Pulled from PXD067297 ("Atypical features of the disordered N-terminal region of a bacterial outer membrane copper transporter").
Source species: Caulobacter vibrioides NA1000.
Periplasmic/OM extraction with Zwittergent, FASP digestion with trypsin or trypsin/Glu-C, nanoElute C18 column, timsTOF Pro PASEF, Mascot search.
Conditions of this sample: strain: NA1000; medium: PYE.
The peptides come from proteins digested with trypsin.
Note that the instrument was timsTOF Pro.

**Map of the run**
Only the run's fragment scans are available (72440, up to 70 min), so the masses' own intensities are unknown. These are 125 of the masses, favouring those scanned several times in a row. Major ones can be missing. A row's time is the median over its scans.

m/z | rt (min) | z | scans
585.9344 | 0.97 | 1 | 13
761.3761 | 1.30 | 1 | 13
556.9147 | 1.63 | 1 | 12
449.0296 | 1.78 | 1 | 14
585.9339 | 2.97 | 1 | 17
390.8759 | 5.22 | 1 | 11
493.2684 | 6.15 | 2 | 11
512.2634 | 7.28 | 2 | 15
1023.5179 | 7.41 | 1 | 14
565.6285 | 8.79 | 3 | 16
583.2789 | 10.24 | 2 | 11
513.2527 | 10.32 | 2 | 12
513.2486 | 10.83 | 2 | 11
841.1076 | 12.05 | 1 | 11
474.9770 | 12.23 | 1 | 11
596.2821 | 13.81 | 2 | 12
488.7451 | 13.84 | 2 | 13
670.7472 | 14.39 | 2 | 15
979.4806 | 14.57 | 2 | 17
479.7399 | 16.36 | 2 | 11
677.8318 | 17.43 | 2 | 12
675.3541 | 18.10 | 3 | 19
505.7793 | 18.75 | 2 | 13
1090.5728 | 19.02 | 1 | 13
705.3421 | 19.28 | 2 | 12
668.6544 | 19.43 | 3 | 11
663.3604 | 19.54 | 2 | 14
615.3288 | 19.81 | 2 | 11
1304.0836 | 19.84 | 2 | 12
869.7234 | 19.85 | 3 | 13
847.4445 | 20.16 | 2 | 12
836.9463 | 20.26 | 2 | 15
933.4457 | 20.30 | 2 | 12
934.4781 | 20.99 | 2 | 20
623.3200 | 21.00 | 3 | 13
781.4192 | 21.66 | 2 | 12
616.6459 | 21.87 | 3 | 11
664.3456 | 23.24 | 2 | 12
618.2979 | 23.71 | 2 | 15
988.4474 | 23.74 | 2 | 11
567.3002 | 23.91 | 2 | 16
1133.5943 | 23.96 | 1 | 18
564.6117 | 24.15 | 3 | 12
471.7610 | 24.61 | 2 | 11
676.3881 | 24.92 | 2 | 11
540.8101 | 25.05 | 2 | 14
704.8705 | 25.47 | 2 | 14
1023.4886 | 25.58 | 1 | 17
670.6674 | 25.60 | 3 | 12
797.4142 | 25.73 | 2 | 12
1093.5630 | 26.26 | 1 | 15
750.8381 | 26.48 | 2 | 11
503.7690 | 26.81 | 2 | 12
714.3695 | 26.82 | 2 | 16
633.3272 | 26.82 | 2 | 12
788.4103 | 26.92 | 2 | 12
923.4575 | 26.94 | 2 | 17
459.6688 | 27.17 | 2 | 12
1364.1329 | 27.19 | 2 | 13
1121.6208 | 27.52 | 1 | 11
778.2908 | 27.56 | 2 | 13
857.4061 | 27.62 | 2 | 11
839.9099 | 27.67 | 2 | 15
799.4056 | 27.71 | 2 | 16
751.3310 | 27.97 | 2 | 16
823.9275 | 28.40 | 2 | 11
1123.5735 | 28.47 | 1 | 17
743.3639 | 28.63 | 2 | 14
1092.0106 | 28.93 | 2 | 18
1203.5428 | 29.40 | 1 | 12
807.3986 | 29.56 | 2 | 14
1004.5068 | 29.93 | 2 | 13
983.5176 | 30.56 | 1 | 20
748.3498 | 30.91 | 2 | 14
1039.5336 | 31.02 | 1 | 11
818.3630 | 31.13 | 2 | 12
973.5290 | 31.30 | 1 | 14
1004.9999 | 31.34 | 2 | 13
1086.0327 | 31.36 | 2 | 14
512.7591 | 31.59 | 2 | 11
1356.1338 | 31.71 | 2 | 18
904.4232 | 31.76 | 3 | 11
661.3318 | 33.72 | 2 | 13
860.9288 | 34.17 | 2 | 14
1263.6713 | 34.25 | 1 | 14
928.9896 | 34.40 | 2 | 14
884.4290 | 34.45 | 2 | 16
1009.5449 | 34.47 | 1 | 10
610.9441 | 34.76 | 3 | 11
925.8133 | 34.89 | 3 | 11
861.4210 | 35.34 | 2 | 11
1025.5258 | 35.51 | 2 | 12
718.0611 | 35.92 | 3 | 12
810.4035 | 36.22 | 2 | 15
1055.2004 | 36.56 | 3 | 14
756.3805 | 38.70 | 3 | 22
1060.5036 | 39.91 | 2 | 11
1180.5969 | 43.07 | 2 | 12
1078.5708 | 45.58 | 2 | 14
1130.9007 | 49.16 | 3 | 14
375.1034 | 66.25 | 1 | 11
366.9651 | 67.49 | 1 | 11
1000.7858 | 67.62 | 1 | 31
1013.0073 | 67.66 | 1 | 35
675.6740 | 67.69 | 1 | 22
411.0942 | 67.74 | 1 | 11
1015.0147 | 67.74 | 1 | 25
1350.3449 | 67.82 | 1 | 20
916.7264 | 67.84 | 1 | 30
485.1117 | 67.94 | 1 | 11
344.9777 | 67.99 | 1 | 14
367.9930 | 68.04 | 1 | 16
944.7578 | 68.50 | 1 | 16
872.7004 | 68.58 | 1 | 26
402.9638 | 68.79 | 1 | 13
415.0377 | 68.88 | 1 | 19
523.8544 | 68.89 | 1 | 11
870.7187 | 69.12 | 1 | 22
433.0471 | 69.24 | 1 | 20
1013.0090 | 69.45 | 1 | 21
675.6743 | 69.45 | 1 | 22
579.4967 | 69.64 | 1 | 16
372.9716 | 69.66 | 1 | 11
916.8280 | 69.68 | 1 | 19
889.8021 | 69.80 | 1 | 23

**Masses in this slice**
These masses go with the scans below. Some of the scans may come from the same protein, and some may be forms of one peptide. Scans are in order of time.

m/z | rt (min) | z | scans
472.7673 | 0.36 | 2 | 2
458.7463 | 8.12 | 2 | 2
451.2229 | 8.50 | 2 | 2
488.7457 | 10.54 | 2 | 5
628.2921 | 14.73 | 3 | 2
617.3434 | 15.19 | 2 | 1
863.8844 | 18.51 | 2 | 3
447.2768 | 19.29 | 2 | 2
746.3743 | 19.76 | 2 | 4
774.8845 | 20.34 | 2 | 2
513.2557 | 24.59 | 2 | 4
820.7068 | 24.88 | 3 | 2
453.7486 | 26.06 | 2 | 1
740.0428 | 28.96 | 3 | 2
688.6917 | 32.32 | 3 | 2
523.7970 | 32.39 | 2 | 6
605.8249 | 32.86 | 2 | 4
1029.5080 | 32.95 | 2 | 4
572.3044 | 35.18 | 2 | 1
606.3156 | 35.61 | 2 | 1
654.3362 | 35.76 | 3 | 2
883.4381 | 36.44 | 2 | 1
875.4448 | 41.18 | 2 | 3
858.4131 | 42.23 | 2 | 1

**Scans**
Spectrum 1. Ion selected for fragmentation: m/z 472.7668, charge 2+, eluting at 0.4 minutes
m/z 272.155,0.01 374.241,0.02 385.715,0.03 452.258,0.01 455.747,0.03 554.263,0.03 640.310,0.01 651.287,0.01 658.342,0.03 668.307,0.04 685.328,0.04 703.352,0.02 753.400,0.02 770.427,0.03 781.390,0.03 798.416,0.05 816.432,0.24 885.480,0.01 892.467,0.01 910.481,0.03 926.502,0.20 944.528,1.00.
First choice: RREENLK (confidence 90%)
Protein: TonB-dependent receptor (CCNA_00338, A0A0H3C5N1)
Assigned peaks:
m/z 374.241: y3
m/z 385.715: y6-H2O(2+)
m/z 554.263: b4-NH3
m/z 668.307: b5-NH3
m/z 685.328: b5
m/z 770.427: y6-H2O
m/z 781.390: b6-NH3
m/z 798.416: b6
m/z 944.528: prec

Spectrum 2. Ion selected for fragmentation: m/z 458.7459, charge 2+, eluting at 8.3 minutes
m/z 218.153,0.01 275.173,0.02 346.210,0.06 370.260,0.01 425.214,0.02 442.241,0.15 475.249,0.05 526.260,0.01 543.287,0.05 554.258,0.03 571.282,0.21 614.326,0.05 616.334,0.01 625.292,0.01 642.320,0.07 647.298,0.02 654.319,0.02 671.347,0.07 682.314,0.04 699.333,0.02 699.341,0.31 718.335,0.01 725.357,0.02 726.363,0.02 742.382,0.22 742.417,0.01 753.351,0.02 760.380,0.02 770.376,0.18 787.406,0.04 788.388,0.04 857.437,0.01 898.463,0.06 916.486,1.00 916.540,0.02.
First choice: RLGDEAGAK (confidence 99%)
Protein: TonB-dependent receptor (CCNA_00338, A0A0H3C5N1)
Assigned peaks:
m/z 218.153: y2
m/z 275.173: y3
m/z 346.210: y4
m/z 425.214: b4-NH3
m/z 442.241: b4
m/z 475.249: y5
m/z 543.287: a5
m/z 554.258: b5-NH3
m/z 571.282: b5
m/z 614.326: a6
m/z 625.292: b6-NH3
m/z 642.320: b6
m/z 647.298: y7
m/z 671.347: a7
m/z 682.314: b7-NH3
m/z 699.341: b7
m/z 742.382: y8-H2O
m/z 753.351: b8-NH3
m/z 760.380: y8
m/z 770.376: b8
m/z 916.486: prec

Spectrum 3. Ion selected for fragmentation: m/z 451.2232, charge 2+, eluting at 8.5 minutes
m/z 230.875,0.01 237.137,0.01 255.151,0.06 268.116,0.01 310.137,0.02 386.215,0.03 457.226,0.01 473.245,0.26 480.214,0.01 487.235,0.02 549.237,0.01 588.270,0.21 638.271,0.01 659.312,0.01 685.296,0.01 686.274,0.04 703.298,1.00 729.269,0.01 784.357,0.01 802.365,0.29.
First choice: VVDDSNPR (confidence 99%)
Protein: TonB-dependent receptor (CCNA_00338, A0A0H3C5N1)
Assigned peaks:
m/z 386.215: y3
m/z 473.245: y4
m/z 588.270: y5
m/z 685.296: y6-H2O
m/z 686.274: y6-NH3
m/z 703.298: y6
m/z 784.357: y7-H2O
m/z 802.365: y7

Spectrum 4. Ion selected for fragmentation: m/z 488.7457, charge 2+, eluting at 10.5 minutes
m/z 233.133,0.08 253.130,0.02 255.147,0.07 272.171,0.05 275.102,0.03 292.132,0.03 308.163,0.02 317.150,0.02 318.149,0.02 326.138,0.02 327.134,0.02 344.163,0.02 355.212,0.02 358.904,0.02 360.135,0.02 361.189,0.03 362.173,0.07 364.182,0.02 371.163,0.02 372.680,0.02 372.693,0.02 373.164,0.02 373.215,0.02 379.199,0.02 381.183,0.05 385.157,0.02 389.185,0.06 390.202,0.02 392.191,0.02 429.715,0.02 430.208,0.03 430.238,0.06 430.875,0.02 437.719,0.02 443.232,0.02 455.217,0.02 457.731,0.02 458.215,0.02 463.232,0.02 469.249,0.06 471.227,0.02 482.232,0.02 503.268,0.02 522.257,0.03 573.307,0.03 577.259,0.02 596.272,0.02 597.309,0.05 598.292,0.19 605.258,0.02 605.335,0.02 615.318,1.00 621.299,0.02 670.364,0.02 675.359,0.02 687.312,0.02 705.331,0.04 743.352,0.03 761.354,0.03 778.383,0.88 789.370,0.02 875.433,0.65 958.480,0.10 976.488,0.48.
First choice: TPYQGGTPR (confidence 99%)
Protein: TonB-dependent receptor (CCNA_00338, A0A0H3C5N1)
Assigned peaks:
m/z 255.147: y2-NH3
m/z 272.171: y2
m/z 308.163: y6(2+)
m/z 344.163: b3-H2O
m/z 355.212: y3-H2O
m/z 362.173: b3
m/z 373.215: y3
m/z 381.183: y7-NH3(2+)
m/z 430.238: y4
m/z 469.249: y5-H2O
m/z 597.309: y6-H2O
m/z 598.292: y6-NH3
m/z 615.318: y6
m/z 687.312: b7-H2O
m/z 761.354: y7-NH3
m/z 778.383: y7
m/z 875.433: y8
m/z 976.488: prec

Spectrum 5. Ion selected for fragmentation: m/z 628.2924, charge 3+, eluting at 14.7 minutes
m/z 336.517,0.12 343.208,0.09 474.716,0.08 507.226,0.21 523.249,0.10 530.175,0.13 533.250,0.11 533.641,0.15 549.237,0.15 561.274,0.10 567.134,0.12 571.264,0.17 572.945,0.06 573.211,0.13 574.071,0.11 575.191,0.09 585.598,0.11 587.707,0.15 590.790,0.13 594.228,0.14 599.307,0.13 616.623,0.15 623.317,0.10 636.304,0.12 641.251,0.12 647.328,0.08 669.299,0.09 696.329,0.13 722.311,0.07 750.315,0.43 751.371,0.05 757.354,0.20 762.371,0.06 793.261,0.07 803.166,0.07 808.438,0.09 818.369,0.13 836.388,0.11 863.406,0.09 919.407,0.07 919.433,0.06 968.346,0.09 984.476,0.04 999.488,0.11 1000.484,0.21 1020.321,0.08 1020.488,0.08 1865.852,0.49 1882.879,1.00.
First choice: RDGYGSNLTTGAEHYNK (confidence 90%)
Protein: TonB-dependent receptor (CCNA_00338, A0A0H3C5N1)
Assigned peaks:
m/z 533.250: b10(2+)
m/z 549.237: b5
m/z 561.274: y4
m/z 696.329: y13(2+)
m/z 750.315: b7
m/z 818.369: y7
m/z 863.406: b8
m/z 919.433: y8
m/z 1020.488: y9

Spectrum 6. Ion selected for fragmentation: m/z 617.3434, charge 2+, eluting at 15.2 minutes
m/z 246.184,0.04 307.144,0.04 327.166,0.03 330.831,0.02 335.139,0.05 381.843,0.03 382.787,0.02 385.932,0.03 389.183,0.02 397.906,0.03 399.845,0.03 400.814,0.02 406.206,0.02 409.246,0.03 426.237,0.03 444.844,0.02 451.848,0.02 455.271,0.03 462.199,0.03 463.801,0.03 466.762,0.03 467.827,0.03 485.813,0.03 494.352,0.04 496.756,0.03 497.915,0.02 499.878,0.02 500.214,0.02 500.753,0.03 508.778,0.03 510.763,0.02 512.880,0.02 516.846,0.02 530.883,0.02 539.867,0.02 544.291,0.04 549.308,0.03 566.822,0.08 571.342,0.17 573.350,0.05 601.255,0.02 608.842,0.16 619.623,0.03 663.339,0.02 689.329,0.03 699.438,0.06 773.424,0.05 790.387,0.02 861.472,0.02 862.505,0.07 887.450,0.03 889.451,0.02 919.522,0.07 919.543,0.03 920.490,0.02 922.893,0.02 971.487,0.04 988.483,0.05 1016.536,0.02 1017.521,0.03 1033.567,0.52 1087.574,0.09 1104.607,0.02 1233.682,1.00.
First choice: TVNGYKPEVVK (confidence 99%)
Protein: TonB-dependent receptor (CCNA_00338, A0A0H3C5N1)
Assigned peaks:
m/z 246.184: y2
m/z 508.778: y9-NH3(2+)
m/z 544.291: b10(2+)
m/z 566.822: y10(2+)
m/z 571.342: y5
m/z 663.339: b6
m/z 699.438: y6
m/z 862.505: y7
m/z 889.451: b8
m/z 919.522: y8
m/z 971.487: b9-NH3
m/z 1016.536: y9-NH3
m/z 1033.567: y9
m/z 1087.574: b10
m/z 1233.682: prec

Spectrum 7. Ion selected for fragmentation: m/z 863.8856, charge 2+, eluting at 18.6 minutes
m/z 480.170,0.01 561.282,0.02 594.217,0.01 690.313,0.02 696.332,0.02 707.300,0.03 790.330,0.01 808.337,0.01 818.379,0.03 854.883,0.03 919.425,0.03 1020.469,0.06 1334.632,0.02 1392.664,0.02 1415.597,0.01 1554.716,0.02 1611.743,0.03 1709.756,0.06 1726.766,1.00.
Relative to scan 5, this peptide measures about 156.10 Da lighter. Recurring here: that scan's y4, y7, y8, y9 and y13(2+). Moved by the same mass: that scan's b7 to 594.217 (b6 here), b8 to 707.300 (b7 here).
First choice: DGYGSNLTTGAEHYNK (confidence 99%)
Protein: TonB-dependent receptor (CCNA_00338, A0A0H3C5N1)
Assigned peaks:
m/z 480.170: b5
m/z 561.282: y4
m/z 594.217: b6
m/z 690.313: y5
m/z 696.332: y13(2+)
m/z 707.300: b7
m/z 790.330: b8-H2O
m/z 808.337: b8
m/z 818.379: y7
m/z 854.883: prec-H2O(2+)
m/z 919.425: y8
m/z 1020.469: y9
m/z 1334.632: y12
m/z 1554.716: y14
m/z 1611.743: y15
m/z 1726.766: prec

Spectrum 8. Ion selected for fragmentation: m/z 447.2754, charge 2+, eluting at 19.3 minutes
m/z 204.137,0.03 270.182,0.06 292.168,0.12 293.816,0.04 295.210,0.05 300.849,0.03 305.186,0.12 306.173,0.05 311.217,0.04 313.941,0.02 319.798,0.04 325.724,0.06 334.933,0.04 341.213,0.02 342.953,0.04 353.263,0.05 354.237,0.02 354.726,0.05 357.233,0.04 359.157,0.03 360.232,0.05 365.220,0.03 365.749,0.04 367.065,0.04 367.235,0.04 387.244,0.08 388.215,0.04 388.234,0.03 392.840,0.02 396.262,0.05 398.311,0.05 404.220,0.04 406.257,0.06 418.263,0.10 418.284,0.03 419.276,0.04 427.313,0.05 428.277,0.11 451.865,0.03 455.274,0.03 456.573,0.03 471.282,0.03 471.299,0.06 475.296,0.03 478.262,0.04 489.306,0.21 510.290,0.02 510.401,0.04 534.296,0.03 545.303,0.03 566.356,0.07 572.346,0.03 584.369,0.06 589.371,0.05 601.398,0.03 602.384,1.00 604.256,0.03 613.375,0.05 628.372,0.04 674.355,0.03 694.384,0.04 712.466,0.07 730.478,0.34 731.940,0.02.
First choice: YKLALTGK (confidence 99%)
Protein: TonB-dependent receptor (CCNA_00338, A0A0H3C5N1)
Assigned peaks:
m/z 204.137: y2
m/z 292.168: b2
m/z 305.186: y3
m/z 357.233: y7-NH3(2+)
m/z 365.220: b7-H2O(2+)
m/z 365.749: y7(2+)
m/z 387.244: b3-H2O
m/z 418.263: y4
m/z 471.299: y5-H2O
m/z 489.306: y5
m/z 572.346: b5-NH3
m/z 584.369: y6-H2O
m/z 589.371: b5
m/z 602.384: y6
m/z 712.466: y7-H2O
m/z 730.478: y7

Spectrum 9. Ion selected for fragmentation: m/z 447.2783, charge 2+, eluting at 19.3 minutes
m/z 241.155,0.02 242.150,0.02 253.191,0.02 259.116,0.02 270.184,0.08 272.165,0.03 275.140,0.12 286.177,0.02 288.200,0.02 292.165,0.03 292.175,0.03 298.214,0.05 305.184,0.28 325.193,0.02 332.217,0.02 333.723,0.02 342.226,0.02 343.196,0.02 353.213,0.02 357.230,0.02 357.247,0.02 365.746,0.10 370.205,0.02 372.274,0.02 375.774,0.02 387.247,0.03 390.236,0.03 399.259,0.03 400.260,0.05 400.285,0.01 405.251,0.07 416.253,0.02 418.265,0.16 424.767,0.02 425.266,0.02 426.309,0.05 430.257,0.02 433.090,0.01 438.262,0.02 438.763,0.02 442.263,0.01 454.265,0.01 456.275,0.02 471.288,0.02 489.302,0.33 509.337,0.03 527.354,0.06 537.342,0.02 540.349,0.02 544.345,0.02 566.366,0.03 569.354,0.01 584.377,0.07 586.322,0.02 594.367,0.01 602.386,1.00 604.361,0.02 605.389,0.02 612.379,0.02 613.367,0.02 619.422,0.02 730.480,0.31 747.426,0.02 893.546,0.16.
The same precursor as scan 8 and at about the same time. Shared peaks include scan 8's b2, y3, y4, y5, y6, y7 and y7(2+).
First choice: YKLALTGK (confidence 99%)
Protein: TonB-dependent receptor (CCNA_00338, A0A0H3C5N1)
Assigned peaks:
m/z 275.140: b2-NH3
m/z 286.177: int. ALT
m/z 292.165: b2
m/z 298.214: int. LAL
m/z 305.184: y3
m/z 343.196: int. ALTG
m/z 357.230: y7-NH3(2+)
m/z 365.746: y7(2+)
m/z 399.259: int. LALT
m/z 405.251: b3
m/z 418.265: y4
m/z 426.309: int. KLAL
m/z 438.763: prec-NH3(2+)
m/z 471.288: y5-H2O
m/z 489.302: y5
m/z 584.377: y6-H2O
m/z 602.386: y6
m/z 730.480: y7
m/z 893.546: prec

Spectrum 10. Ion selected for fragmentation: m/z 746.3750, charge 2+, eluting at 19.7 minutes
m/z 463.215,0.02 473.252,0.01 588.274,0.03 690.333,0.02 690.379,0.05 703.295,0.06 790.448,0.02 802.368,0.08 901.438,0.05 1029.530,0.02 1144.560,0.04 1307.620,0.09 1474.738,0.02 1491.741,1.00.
Against scan 3, this peptide measures about 590.30 Da heavier. The peaks in common include scan 3's y4, y5, y6 and y7.
First choice: LAYDKVVDDSNPR (confidence 99%)
Protein: TonB-dependent receptor (CCNA_00338, A0A0H3C5N1)
Assigned peaks:
m/z 463.215: b4
m/z 473.252: y4
m/z 588.274: y5
m/z 690.379: b6
m/z 703.295: y6
m/z 802.368: y7
m/z 901.438: y8
m/z 1029.530: y9
m/z 1144.560: y10
m/z 1307.620: y11
m/z 1491.741: prec

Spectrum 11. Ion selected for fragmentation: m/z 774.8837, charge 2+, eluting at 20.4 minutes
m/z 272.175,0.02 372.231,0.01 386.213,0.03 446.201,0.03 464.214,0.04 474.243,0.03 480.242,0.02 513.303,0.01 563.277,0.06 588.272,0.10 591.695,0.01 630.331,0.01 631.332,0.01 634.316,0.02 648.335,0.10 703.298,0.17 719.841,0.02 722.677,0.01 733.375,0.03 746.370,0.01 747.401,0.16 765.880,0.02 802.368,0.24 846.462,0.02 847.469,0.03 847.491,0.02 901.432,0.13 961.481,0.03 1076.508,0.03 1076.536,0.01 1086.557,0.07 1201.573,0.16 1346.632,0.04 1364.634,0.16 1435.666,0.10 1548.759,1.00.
Compared with scan 10, this peptide measures about 57.02 Da heavier. The peaks in common include scan 10's y5, y6, y7 and y8. Shifted by that mass: that scan's b6 to 747.401, y9 to 1086.557, y10 to 1201.573, y11 to 1364.634.
First choice: LAYDK[Carbamidomethyl]VVDDSNPR (confidence 90%)
Protein: TonB-dependent receptor (CCNA_00338, A0A0H3C5N1)
Assigned peaks:
m/z 272.175: y2
m/z 386.213: y3
m/z 464.214: int. YDK[Carbamidomethyl]
m/z 563.277: int. YDK[Carbamidomethyl]V
m/z 588.272: y5
m/z 630.331: b5-H2O
m/z 648.335: b5
m/z 703.298: y6
m/z 747.401: b6
m/z 765.880: prec-H2O(2+)
m/z 802.368: y7
m/z 846.462: b7
m/z 847.469: b7+i
m/z 901.432: y8
m/z 961.481: b8
m/z 1076.536: b9
m/z 1086.557: y9
m/z 1201.573: y10
m/z 1346.632: y11-H2O
m/z 1364.634: y11
m/z 1435.666: y12
m/z 1548.759: prec

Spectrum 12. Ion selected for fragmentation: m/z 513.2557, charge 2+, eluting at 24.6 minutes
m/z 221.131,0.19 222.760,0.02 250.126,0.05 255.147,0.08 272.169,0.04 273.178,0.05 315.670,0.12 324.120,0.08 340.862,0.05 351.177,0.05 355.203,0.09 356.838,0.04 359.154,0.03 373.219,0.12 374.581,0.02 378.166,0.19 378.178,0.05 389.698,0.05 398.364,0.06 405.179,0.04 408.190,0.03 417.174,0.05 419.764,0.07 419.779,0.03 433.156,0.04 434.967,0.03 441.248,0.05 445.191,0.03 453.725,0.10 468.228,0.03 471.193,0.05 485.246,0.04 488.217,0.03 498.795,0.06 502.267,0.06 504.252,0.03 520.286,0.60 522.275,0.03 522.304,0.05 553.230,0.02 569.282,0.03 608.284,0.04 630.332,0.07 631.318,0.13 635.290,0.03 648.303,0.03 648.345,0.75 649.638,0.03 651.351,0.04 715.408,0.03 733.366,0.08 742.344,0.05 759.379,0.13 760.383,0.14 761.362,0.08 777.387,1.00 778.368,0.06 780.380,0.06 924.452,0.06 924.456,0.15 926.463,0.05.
First choice: TFEQFTPR (confidence 99%)
Protein: TonB-dependent receptor (CCNA_00338, A0A0H3C5N1)
Assigned peaks:
m/z 221.131: a2
m/z 255.147: y2-NH3
m/z 272.169: y2
m/z 315.670: y5-H2O(2+)
m/z 373.219: y3
m/z 378.166: b3
m/z 405.179: int. FEQ
m/z 453.725: y7-H2O(2+)
m/z 488.217: b4-H2O
m/z 504.252: prec-H2O(2+)
m/z 520.286: y4
m/z 630.332: y5-H2O
m/z 631.318: y5-NH3
m/z 648.345: y5
m/z 759.379: y6-H2O
m/z 777.387: y6
m/z 924.456: y7

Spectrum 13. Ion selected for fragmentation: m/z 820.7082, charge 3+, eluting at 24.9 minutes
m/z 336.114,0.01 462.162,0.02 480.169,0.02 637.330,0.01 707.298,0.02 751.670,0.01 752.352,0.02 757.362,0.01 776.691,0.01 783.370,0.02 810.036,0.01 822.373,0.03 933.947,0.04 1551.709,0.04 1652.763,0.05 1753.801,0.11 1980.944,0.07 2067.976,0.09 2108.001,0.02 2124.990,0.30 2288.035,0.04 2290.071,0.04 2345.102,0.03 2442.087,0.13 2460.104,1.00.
Compared with scan 7, this peptide measures about 733.35 Da heavier. Recurring here: that scan's b5 and b7. Moved by the same mass: that scan's y7 to 1551.709 (y13 here), y8 to 1652.763 (y14 here), y9 to 1753.801 (y15 here), y12 to 2067.976 (y18 here), y14 to 2288.035 (y20 here).
First choice: DGYGSNLTTGAEHYNKDVEAYR (confidence 99%)
Protein: TonB-dependent receptor (CCNA_00338, A0A0H3C5N1)
Assigned peaks:
m/z 336.114: b3
m/z 462.162: b5-H2O
m/z 480.169: b5
m/z 637.330: y5
m/z 707.298: b7
m/z 752.352: y6
m/z 933.947: y16(2+)
m/z 1551.709: y13
m/z 1652.763: y14
m/z 1753.801: y15
m/z 1980.944: y17
m/z 2067.976: y18
m/z 2108.001: y19-NH3
m/z 2124.990: y19
m/z 2288.035: y20
m/z 2345.102: y21
m/z 2460.104: prec

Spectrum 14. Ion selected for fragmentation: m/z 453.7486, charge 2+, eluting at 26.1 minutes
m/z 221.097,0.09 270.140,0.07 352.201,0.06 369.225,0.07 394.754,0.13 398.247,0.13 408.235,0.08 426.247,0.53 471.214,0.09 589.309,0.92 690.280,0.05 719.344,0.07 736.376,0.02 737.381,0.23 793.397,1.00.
First choice: IGFYGPPR (confidence 90%)
Protein: TonB-dependent receptor (CCNA_00338, A0A0H3C5N1)
Assigned peaks:
m/z 352.201: y3-NH3
m/z 369.225: y3
m/z 408.235: y4-H2O
m/z 426.247: y4
m/z 589.309: y5
m/z 719.344: y6-NH3
m/z 736.376: y6
m/z 793.397: y7

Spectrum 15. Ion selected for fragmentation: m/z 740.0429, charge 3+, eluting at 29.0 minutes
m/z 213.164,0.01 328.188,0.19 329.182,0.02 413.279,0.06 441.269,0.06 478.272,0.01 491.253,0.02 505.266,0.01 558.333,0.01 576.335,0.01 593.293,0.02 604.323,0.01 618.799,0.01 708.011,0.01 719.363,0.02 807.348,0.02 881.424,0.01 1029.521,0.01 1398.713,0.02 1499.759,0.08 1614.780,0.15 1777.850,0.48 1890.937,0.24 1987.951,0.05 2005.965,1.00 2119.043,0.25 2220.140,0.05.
First choice: VLDIYDTQAGLGDKNHVMTK (confidence 90%)
Protein: TonB-dependent receptor (CCNA_00338, A0A0H3C5N1)
Assigned peaks:
m/z 328.188: b3
m/z 441.269: b4
m/z 478.272: y4
m/z 505.266: int. LDIY
m/z 576.335: a5
m/z 604.323: b5
m/z 719.363: b6
m/z 1029.521: y9
m/z 1398.713: y13
m/z 1499.759: y14
m/z 1614.780: y15
m/z 1777.850: y16
m/z 1890.937: y17
m/z 1987.951: y18-H2O
m/z 2005.965: y18
m/z 2119.043: y19

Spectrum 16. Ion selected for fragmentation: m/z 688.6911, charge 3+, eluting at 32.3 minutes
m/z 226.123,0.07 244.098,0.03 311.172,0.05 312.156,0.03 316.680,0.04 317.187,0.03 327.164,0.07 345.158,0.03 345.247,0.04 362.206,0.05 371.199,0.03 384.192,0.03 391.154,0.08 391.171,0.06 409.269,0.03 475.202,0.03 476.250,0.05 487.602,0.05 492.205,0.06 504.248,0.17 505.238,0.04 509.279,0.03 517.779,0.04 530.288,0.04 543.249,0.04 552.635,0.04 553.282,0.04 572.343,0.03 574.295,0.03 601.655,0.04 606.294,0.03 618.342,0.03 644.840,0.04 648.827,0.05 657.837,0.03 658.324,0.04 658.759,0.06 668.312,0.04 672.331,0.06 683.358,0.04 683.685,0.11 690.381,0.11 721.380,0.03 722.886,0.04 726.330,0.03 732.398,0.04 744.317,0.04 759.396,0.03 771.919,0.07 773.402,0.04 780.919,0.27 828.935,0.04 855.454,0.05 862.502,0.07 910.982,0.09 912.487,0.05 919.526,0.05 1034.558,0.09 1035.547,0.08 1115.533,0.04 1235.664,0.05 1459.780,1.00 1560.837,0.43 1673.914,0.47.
First choice: GDAFITPQTVN[Deamidated]GYKPEVVK (confidence 90%)
Protein: TonB-dependent receptor (CCNA_00338, A0A0H3C5N1)
Assigned peaks:
m/z 244.098: b3
m/z 327.164: int. TPQ
m/z 345.247: y3
m/z 362.206: int. FIT
m/z 391.154: b4
m/z 476.250: a5
m/z 504.248: b5
m/z 517.779: y9(2+)
m/z 721.380: y13-H2O(2+)
m/z 771.919: y14-H2O(2+)
m/z 780.919: y14(2+)
m/z 828.935: y15-NH3(2+)
m/z 862.502: y7
m/z 910.982: y16(2+)
m/z 919.526: y8
m/z 1034.558: y9
m/z 1459.780: y13
m/z 1560.837: y14
m/z 1673.914: y15

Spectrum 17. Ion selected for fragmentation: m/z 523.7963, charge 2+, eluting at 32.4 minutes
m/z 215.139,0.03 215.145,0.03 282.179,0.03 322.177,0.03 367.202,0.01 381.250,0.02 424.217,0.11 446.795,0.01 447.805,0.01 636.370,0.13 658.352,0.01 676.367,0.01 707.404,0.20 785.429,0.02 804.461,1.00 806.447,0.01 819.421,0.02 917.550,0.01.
First choice: ELPALVGGYK (confidence 99%)
Protein: TonB-dependent receptor (CCNA_00338, A0A0H3C5N1)
Assigned peaks:
m/z 215.139: a2
m/z 282.179: int. LPA
m/z 322.177: b3-H2O
m/z 367.202: y3
m/z 381.250: int. PALV
m/z 424.217: y4
m/z 636.370: y6
m/z 707.404: y7
m/z 804.461: y8
m/z 917.550: y9

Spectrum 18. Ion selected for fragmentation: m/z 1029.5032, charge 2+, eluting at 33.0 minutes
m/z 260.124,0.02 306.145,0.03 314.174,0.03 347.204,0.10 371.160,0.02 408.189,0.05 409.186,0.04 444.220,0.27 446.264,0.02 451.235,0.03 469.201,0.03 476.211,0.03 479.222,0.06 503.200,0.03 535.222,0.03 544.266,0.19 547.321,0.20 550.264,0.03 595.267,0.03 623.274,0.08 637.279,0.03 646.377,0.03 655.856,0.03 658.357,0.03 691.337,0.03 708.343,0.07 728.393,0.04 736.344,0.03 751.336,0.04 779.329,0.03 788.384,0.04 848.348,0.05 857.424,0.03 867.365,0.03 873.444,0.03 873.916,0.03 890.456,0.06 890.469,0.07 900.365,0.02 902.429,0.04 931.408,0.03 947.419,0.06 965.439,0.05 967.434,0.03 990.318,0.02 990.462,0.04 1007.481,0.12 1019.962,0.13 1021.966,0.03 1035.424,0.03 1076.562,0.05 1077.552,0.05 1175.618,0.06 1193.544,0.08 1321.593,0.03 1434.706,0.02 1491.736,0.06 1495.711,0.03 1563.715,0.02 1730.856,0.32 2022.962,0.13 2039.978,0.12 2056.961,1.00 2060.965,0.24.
First choice: QQAPAADNSVSVDEVTVTAR (confidence 90%)
Protein: TonB-dependent receptor (CCNA_00338, A0A0H3C5N1)
Assigned peaks:
m/z 347.204: y3
m/z 408.189: b4-NH3
m/z 446.264: y4
m/z 469.201: int. PAADN
m/z 479.222: b5-NH3
m/z 547.321: y5
m/z 550.264: b6-NH3
m/z 646.377: y6
m/z 779.329: b8-NH3
m/z 857.424: y17-NH3(2+)
m/z 873.444: y8-NH3
m/z 890.456: y8
m/z 965.439: b10-NH3
m/z 1076.562: y10
m/z 1175.618: y11
m/z 1491.736: y14
m/z 1730.856: y17

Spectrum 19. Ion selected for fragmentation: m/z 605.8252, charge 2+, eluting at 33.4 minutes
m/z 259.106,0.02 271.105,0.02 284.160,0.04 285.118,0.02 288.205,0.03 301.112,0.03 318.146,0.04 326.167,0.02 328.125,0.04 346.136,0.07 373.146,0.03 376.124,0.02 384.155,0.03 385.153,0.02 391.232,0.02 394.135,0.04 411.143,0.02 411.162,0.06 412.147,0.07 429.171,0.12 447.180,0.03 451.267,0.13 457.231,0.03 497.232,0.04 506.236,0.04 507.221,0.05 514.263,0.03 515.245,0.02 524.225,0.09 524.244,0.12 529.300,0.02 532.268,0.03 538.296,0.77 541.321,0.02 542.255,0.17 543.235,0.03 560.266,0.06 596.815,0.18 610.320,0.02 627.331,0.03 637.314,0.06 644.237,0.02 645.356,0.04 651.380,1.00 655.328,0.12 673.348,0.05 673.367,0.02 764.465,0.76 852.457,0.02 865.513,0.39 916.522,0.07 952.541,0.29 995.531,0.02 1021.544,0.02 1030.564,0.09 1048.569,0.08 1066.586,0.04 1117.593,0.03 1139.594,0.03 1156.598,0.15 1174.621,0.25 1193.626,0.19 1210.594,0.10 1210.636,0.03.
First choice: GSNSTLISYIR (confidence 99%)
Protein: TonB-dependent receptor (CCNA_00338, A0A0H3C5N1)
Assigned peaks:
m/z 259.106: b3
m/z 288.205: y2
m/z 328.125: b4-H2O
m/z 346.136: b4
m/z 429.171: b5-H2O
m/z 447.180: b5
m/z 451.267: y3
m/z 532.268: a6
m/z 538.296: y4
m/z 542.255: b6-H2O
m/z 543.235: b6-NH3
m/z 560.266: b6
m/z 596.815: prec-H2O(2+)
m/z 645.356: a7
m/z 651.380: y5
m/z 673.348: b7
m/z 764.465: y6
m/z 865.513: y7
m/z 952.541: y8
m/z 1048.569: y9-H2O
m/z 1066.586: y9
m/z 1210.636: prec

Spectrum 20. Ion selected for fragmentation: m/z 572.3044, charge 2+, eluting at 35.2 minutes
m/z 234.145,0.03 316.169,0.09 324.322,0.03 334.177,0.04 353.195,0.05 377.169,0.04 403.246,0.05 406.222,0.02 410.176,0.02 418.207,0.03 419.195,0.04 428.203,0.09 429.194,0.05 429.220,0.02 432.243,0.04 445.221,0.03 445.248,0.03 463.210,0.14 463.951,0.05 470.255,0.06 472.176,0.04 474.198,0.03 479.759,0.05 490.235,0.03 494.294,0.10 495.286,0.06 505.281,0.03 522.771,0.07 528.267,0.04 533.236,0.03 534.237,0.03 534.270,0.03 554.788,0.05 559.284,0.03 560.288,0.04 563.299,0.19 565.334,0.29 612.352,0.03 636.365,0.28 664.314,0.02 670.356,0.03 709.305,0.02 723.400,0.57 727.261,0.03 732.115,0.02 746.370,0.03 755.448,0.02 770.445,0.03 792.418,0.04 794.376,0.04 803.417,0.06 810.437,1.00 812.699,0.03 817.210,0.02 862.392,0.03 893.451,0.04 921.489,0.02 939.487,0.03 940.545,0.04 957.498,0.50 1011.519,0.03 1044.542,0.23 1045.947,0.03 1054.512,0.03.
First choice: VSFSSAAFLSK (confidence 99%)
Protein: TonB-dependent receptor (CCNA_00338, A0A0H3C5N1)
Assigned peaks:
m/z 234.145: y2
m/z 316.169: b3-H2O
m/z 334.177: b3
m/z 353.195: y7-H2O(2+)
m/z 470.255: y9-H2O(2+)
m/z 490.235: b5-H2O
m/z 494.294: y4
m/z 522.771: y10(2+)
m/z 563.299: prec-H2O(2+)
m/z 565.334: y5
m/z 636.365: y6
m/z 723.400: y7
m/z 792.418: y8-H2O
m/z 810.437: y8
m/z 939.487: y9-H2O
m/z 957.498: y9
m/z 1044.542: y10

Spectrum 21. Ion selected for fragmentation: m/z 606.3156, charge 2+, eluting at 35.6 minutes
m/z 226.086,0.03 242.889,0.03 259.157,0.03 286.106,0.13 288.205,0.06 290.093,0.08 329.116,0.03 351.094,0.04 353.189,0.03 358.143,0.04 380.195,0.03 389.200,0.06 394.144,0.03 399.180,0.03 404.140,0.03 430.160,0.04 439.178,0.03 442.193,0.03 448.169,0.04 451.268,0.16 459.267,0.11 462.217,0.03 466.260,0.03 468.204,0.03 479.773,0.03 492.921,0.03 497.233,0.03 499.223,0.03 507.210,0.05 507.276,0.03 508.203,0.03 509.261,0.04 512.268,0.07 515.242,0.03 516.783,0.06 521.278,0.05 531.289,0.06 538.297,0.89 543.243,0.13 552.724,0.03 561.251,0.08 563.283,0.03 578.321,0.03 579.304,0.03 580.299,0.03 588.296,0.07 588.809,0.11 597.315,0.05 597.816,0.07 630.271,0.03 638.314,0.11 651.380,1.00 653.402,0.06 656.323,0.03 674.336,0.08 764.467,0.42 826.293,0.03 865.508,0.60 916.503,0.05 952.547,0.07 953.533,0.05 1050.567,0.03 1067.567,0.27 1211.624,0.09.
Compared with scan 19, the neutral mass is about 0.98 Da heavier. Shared peaks include that scan's y2, y3, y4, y5, y6, y7 and y8. Moved by the same mass: scan 19's b5 to 448.169, b6 to 561.251, b7 to 674.336, y9 to 1067.567.
First choice: GSN[Deamidated]STLISYIR (confidence 98%)
Protein: TonB-dependent receptor (CCNA_00338, A0A0H3C5N1)
Assigned peaks:
m/z 288.205: y2
m/z 430.160: b5-H2O
m/z 448.169: b5
m/z 451.268: y3
m/z 521.278: y4-NH3
m/z 538.297: y4
m/z 543.243: b6-H2O
m/z 561.251: b6
m/z 597.315: prec-H2O(2+)
m/z 597.816: prec-H2O(2+)+i
m/z 651.380: y5
m/z 656.323: b7-H2O
m/z 674.336: b7
m/z 764.467: y6
m/z 865.508: y7
m/z 952.547: y8
m/z 1067.567: y9
m/z 1211.624: prec

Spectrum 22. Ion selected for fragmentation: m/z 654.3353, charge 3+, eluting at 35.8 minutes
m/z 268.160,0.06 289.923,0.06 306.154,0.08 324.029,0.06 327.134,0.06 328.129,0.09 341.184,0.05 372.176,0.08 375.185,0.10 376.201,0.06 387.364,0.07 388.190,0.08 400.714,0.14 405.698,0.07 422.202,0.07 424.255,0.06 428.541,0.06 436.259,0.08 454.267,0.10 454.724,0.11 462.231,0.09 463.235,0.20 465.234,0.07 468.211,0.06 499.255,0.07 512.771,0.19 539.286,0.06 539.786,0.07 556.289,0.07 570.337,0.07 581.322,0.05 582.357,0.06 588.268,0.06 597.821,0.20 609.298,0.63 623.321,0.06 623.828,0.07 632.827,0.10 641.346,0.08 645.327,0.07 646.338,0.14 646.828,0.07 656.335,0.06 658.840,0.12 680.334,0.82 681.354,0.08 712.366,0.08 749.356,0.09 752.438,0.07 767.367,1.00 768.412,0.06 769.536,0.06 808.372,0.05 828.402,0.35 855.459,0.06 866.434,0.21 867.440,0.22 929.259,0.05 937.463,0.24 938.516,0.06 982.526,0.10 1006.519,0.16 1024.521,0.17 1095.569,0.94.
First choice: EENLKDVPVAVSAFSAER (confidence 90%)
Protein: TonB-dependent receptor (CCNA_00338, A0A0H3C5N1)
Assigned peaks:
m/z 375.185: y7-H2O(2+)
m/z 405.698: b7-H2O(2+)
m/z 454.267: int. PVAVS
m/z 454.724: b8-NH3(2+)
m/z 462.231: y4
m/z 463.235: b8(2+)
m/z 468.211: b4-H2O
m/z 512.771: b9(2+)
m/z 539.286: b10-H2O(2+)
m/z 539.786: b10-H2O(2+)+i
m/z 597.821: b11(2+)
m/z 609.298: y5
m/z 632.827: b12-NH3(2+)
m/z 641.346: b12(2+)
m/z 680.334: y6
m/z 749.356: y7-H2O
m/z 767.367: y7
m/z 828.402: b7
m/z 866.434: y8
m/z 867.440: y8+i
m/z 937.463: y9
m/z 1006.519: b9-H2O
m/z 1024.521: b9
m/z 1095.569: b10

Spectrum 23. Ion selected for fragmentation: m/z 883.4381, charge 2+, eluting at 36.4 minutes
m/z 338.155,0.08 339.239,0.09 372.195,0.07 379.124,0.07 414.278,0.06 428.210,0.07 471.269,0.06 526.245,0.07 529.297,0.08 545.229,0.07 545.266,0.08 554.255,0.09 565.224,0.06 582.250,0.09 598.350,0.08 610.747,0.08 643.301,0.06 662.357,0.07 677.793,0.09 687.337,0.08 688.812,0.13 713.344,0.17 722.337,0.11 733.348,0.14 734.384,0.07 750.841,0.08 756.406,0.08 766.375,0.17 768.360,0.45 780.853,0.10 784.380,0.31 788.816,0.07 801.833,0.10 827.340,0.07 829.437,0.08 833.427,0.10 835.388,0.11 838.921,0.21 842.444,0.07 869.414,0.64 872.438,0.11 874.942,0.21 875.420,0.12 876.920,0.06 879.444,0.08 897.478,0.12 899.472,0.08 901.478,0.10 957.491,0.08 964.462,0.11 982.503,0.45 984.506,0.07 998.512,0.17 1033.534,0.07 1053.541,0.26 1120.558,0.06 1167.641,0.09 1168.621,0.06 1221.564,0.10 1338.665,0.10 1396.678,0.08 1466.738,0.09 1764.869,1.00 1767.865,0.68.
First choice: GELAGGDLAITPM[Oxidation]VSYR (confidence 90%)
Protein: TonB-dependent receptor (CCNA_00338, A0A0H3C5N1)
Assigned peaks:
m/z 428.210: b5
m/z 582.250: b7-H2O
m/z 713.344: b8
m/z 766.375: b9-H2O
m/z 768.360: y6
m/z 784.380: b9
m/z 869.414: y7
m/z 874.942: prec-NH3(2+)
m/z 879.444: b10-H2O
m/z 897.478: b10
m/z 982.503: y8
m/z 998.512: b11
m/z 1053.541: y9
m/z 1338.665: y12
m/z 1466.738: y14

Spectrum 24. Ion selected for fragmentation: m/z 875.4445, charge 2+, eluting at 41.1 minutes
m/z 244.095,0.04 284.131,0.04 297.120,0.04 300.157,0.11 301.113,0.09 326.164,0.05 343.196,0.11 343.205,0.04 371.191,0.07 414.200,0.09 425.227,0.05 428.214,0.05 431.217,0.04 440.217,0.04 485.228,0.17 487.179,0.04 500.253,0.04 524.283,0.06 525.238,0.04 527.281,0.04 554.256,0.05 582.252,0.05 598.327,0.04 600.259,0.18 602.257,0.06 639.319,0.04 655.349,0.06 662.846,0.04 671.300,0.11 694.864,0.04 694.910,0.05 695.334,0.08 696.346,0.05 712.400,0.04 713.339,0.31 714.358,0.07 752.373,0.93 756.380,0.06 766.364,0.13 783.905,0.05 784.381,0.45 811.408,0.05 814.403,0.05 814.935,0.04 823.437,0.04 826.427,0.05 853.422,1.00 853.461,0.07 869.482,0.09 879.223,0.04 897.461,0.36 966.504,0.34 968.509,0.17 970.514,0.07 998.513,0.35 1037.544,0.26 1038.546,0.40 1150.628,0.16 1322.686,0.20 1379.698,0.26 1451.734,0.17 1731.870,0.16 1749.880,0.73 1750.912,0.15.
Compared with scan 23, the neutral mass is about 15.99 Da lighter. Recurring here: scan 23's b5, b8, b9, b10 and b11. Moved by the same mass: that scan's y6 to 752.373, y7 to 853.422, y8 to 966.504, y9 to 1037.544, y12 to 1322.686.
First choice: GELAGGDLAITPMVSYR (confidence 99%)
Protein: TonB-dependent receptor (CCNA_00338, A0A0H3C5N1)
Assigned peaks:
m/z 300.157: b3
m/z 301.113: int. AGGD
m/z 343.196: a4
m/z 371.191: b4
m/z 428.214: b5
m/z 485.228: b6
m/z 524.283: y4
m/z 582.252: b7-H2O
m/z 600.259: b7
m/z 695.334: b8-H2O
m/z 713.339: b8
m/z 752.373: y6
m/z 766.364: b9-H2O
m/z 784.381: b9
m/z 853.422: y7
m/z 897.461: b10
m/z 966.504: y8
m/z 970.514: a11
m/z 998.513: b11
m/z 1037.544: y9
m/z 1150.628: y10
m/z 1322.686: y12
m/z 1379.698: y13
m/z 1749.880: prec

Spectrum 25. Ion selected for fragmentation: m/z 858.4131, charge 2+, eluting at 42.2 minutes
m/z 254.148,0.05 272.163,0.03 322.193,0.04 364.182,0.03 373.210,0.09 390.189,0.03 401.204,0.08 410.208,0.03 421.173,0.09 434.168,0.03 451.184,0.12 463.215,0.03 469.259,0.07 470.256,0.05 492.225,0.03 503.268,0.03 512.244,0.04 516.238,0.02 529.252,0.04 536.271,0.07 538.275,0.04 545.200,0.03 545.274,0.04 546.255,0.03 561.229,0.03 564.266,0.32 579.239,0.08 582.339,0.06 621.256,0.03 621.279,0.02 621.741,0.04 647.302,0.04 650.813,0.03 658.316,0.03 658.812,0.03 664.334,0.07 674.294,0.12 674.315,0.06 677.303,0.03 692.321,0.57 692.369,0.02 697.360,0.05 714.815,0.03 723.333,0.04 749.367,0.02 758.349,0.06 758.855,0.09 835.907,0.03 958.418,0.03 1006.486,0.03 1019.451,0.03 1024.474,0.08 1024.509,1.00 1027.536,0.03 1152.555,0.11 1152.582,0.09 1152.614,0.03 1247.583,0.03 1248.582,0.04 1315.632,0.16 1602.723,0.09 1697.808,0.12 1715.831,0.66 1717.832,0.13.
First choice: ISAEYQPTEDLFFR (confidence 50%); else LSAEYQPTEDLFFR (confidence 50%)
Protein: TonB-dependent receptor (CCNA_00338, A0A0H3C5N1)
Assigned peaks for the leading candidate:
m/z 254.148: b3-H2O
m/z 272.163: b3
m/z 322.193: y2
m/z 373.210: a4
m/z 401.204: b4
m/z 421.173: int. EYQ
m/z 451.184: int. SAEY
m/z 469.259: y3
m/z 536.271: a5
m/z 546.255: b5-H2O
m/z 564.266: b5
m/z 582.339: y4
m/z 658.316: y10(2+)
m/z 658.812: y10(2+)+i
m/z 664.334: a6
m/z 674.315: b6-H2O
m/z 692.321: b6
m/z 697.360: y5
m/z 749.367: y12-H2O(2+)
m/z 758.349: y12(2+)
m/z 758.855: y12(2+)+i
m/z 1006.486: y8-H2O
m/z 1019.451: b9
m/z 1024.509: y8
m/z 1152.582: y9
m/z 1247.583: b11
m/z 1248.582: b11+i
m/z 1315.632: y10
m/z 1602.723: y13
m/z 1715.831: prec

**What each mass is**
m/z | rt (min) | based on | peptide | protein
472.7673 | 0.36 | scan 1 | RREENLK | TonB-dependent receptor (A0A0H3C5N1)
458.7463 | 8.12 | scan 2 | RLGDEAGAK | TonB-dependent receptor (A0A0H3C5N1)
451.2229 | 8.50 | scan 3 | VVDDSNPR | TonB-dependent receptor (A0A0H3C5N1)
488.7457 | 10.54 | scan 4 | TPYQGGTPR | TonB-dependent receptor (A0A0H3C5N1)
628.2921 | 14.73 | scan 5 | RDGYGSNLTTGAEHYNK | TonB-dependent receptor (A0A0H3C5N1)
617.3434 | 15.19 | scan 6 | TVNGYKPEVVK | TonB-dependent receptor (A0A0H3C5N1)
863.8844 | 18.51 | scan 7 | DGYGSNLTTGAEHYNK | TonB-dependent receptor (A0A0H3C5N1)
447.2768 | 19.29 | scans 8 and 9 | YKLALTGK | TonB-dependent receptor (A0A0H3C5N1)
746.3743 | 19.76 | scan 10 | LAYDKVVDDSNPR | TonB-dependent receptor (A0A0H3C5N1)
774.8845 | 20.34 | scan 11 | LAYDK[Carbamidomethyl]VVDDSNPR | TonB-dependent receptor (A0A0H3C5N1)
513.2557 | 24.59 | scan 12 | TFEQFTPR | TonB-dependent receptor (A0A0H3C5N1)
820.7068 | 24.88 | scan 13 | DGYGSNLTTGAEHYNKDVEAYR | TonB-dependent receptor (A0A0H3C5N1)
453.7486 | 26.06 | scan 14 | IGFYGPPR | TonB-dependent receptor (A0A0H3C5N1)
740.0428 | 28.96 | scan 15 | VLDIYDTQAGLGDKNHVMTK | TonB-dependent receptor (A0A0H3C5N1)
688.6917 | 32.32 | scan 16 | GDAFITPQTVN[Deamidated]GYKPEVVK | TonB-dependent receptor (A0A0H3C5N1)
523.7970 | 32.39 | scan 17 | ELPALVGGYK | TonB-dependent receptor (A0A0H3C5N1)
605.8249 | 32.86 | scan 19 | GSNSTLISYIR | TonB-dependent receptor (A0A0H3C5N1)
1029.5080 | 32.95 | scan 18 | QQAPAADNSVSVDEVTVTAR | TonB-dependent receptor (A0A0H3C5N1)
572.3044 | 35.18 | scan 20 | VSFSSAAFLSK | TonB-dependent receptor (A0A0H3C5N1)
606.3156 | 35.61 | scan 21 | GSN[Deamidated]STLISYIR | TonB-dependent receptor (A0A0H3C5N1)
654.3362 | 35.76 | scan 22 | EENLKDVPVAVSAFSAER | TonB-dependent receptor (A0A0H3C5N1)
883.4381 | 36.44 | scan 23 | GELAGGDLAITPM[Oxidation]VSYR | TonB-dependent receptor (A0A0H3C5N1)
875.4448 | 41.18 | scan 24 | GELAGGDLAITPMVSYR | TonB-dependent receptor (A0A0H3C5N1)
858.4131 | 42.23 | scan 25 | ISAEYQPTEDLFFR (I or L uncertain) | TonB-dependent receptor (A0A0H3C5N1)

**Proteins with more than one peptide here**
- Scans 1, 2, 3, 4, 5, 6, 7, 8, 9, 10, 11, 12, 13, 14, 15, 16, 17, 18, 19, 20, 21, 22, 23, 24 and 25: 21 peptides of TonB-dependent receptor (CCNA_00338, A0A0H3C5N1). These scans cover residues 25-64, 90-100, 166-174, 210-259, 264-293, 439-447, 461-468, 498-516, 531-541, 648-664, 698-705 and 729-736 of its 746 residues.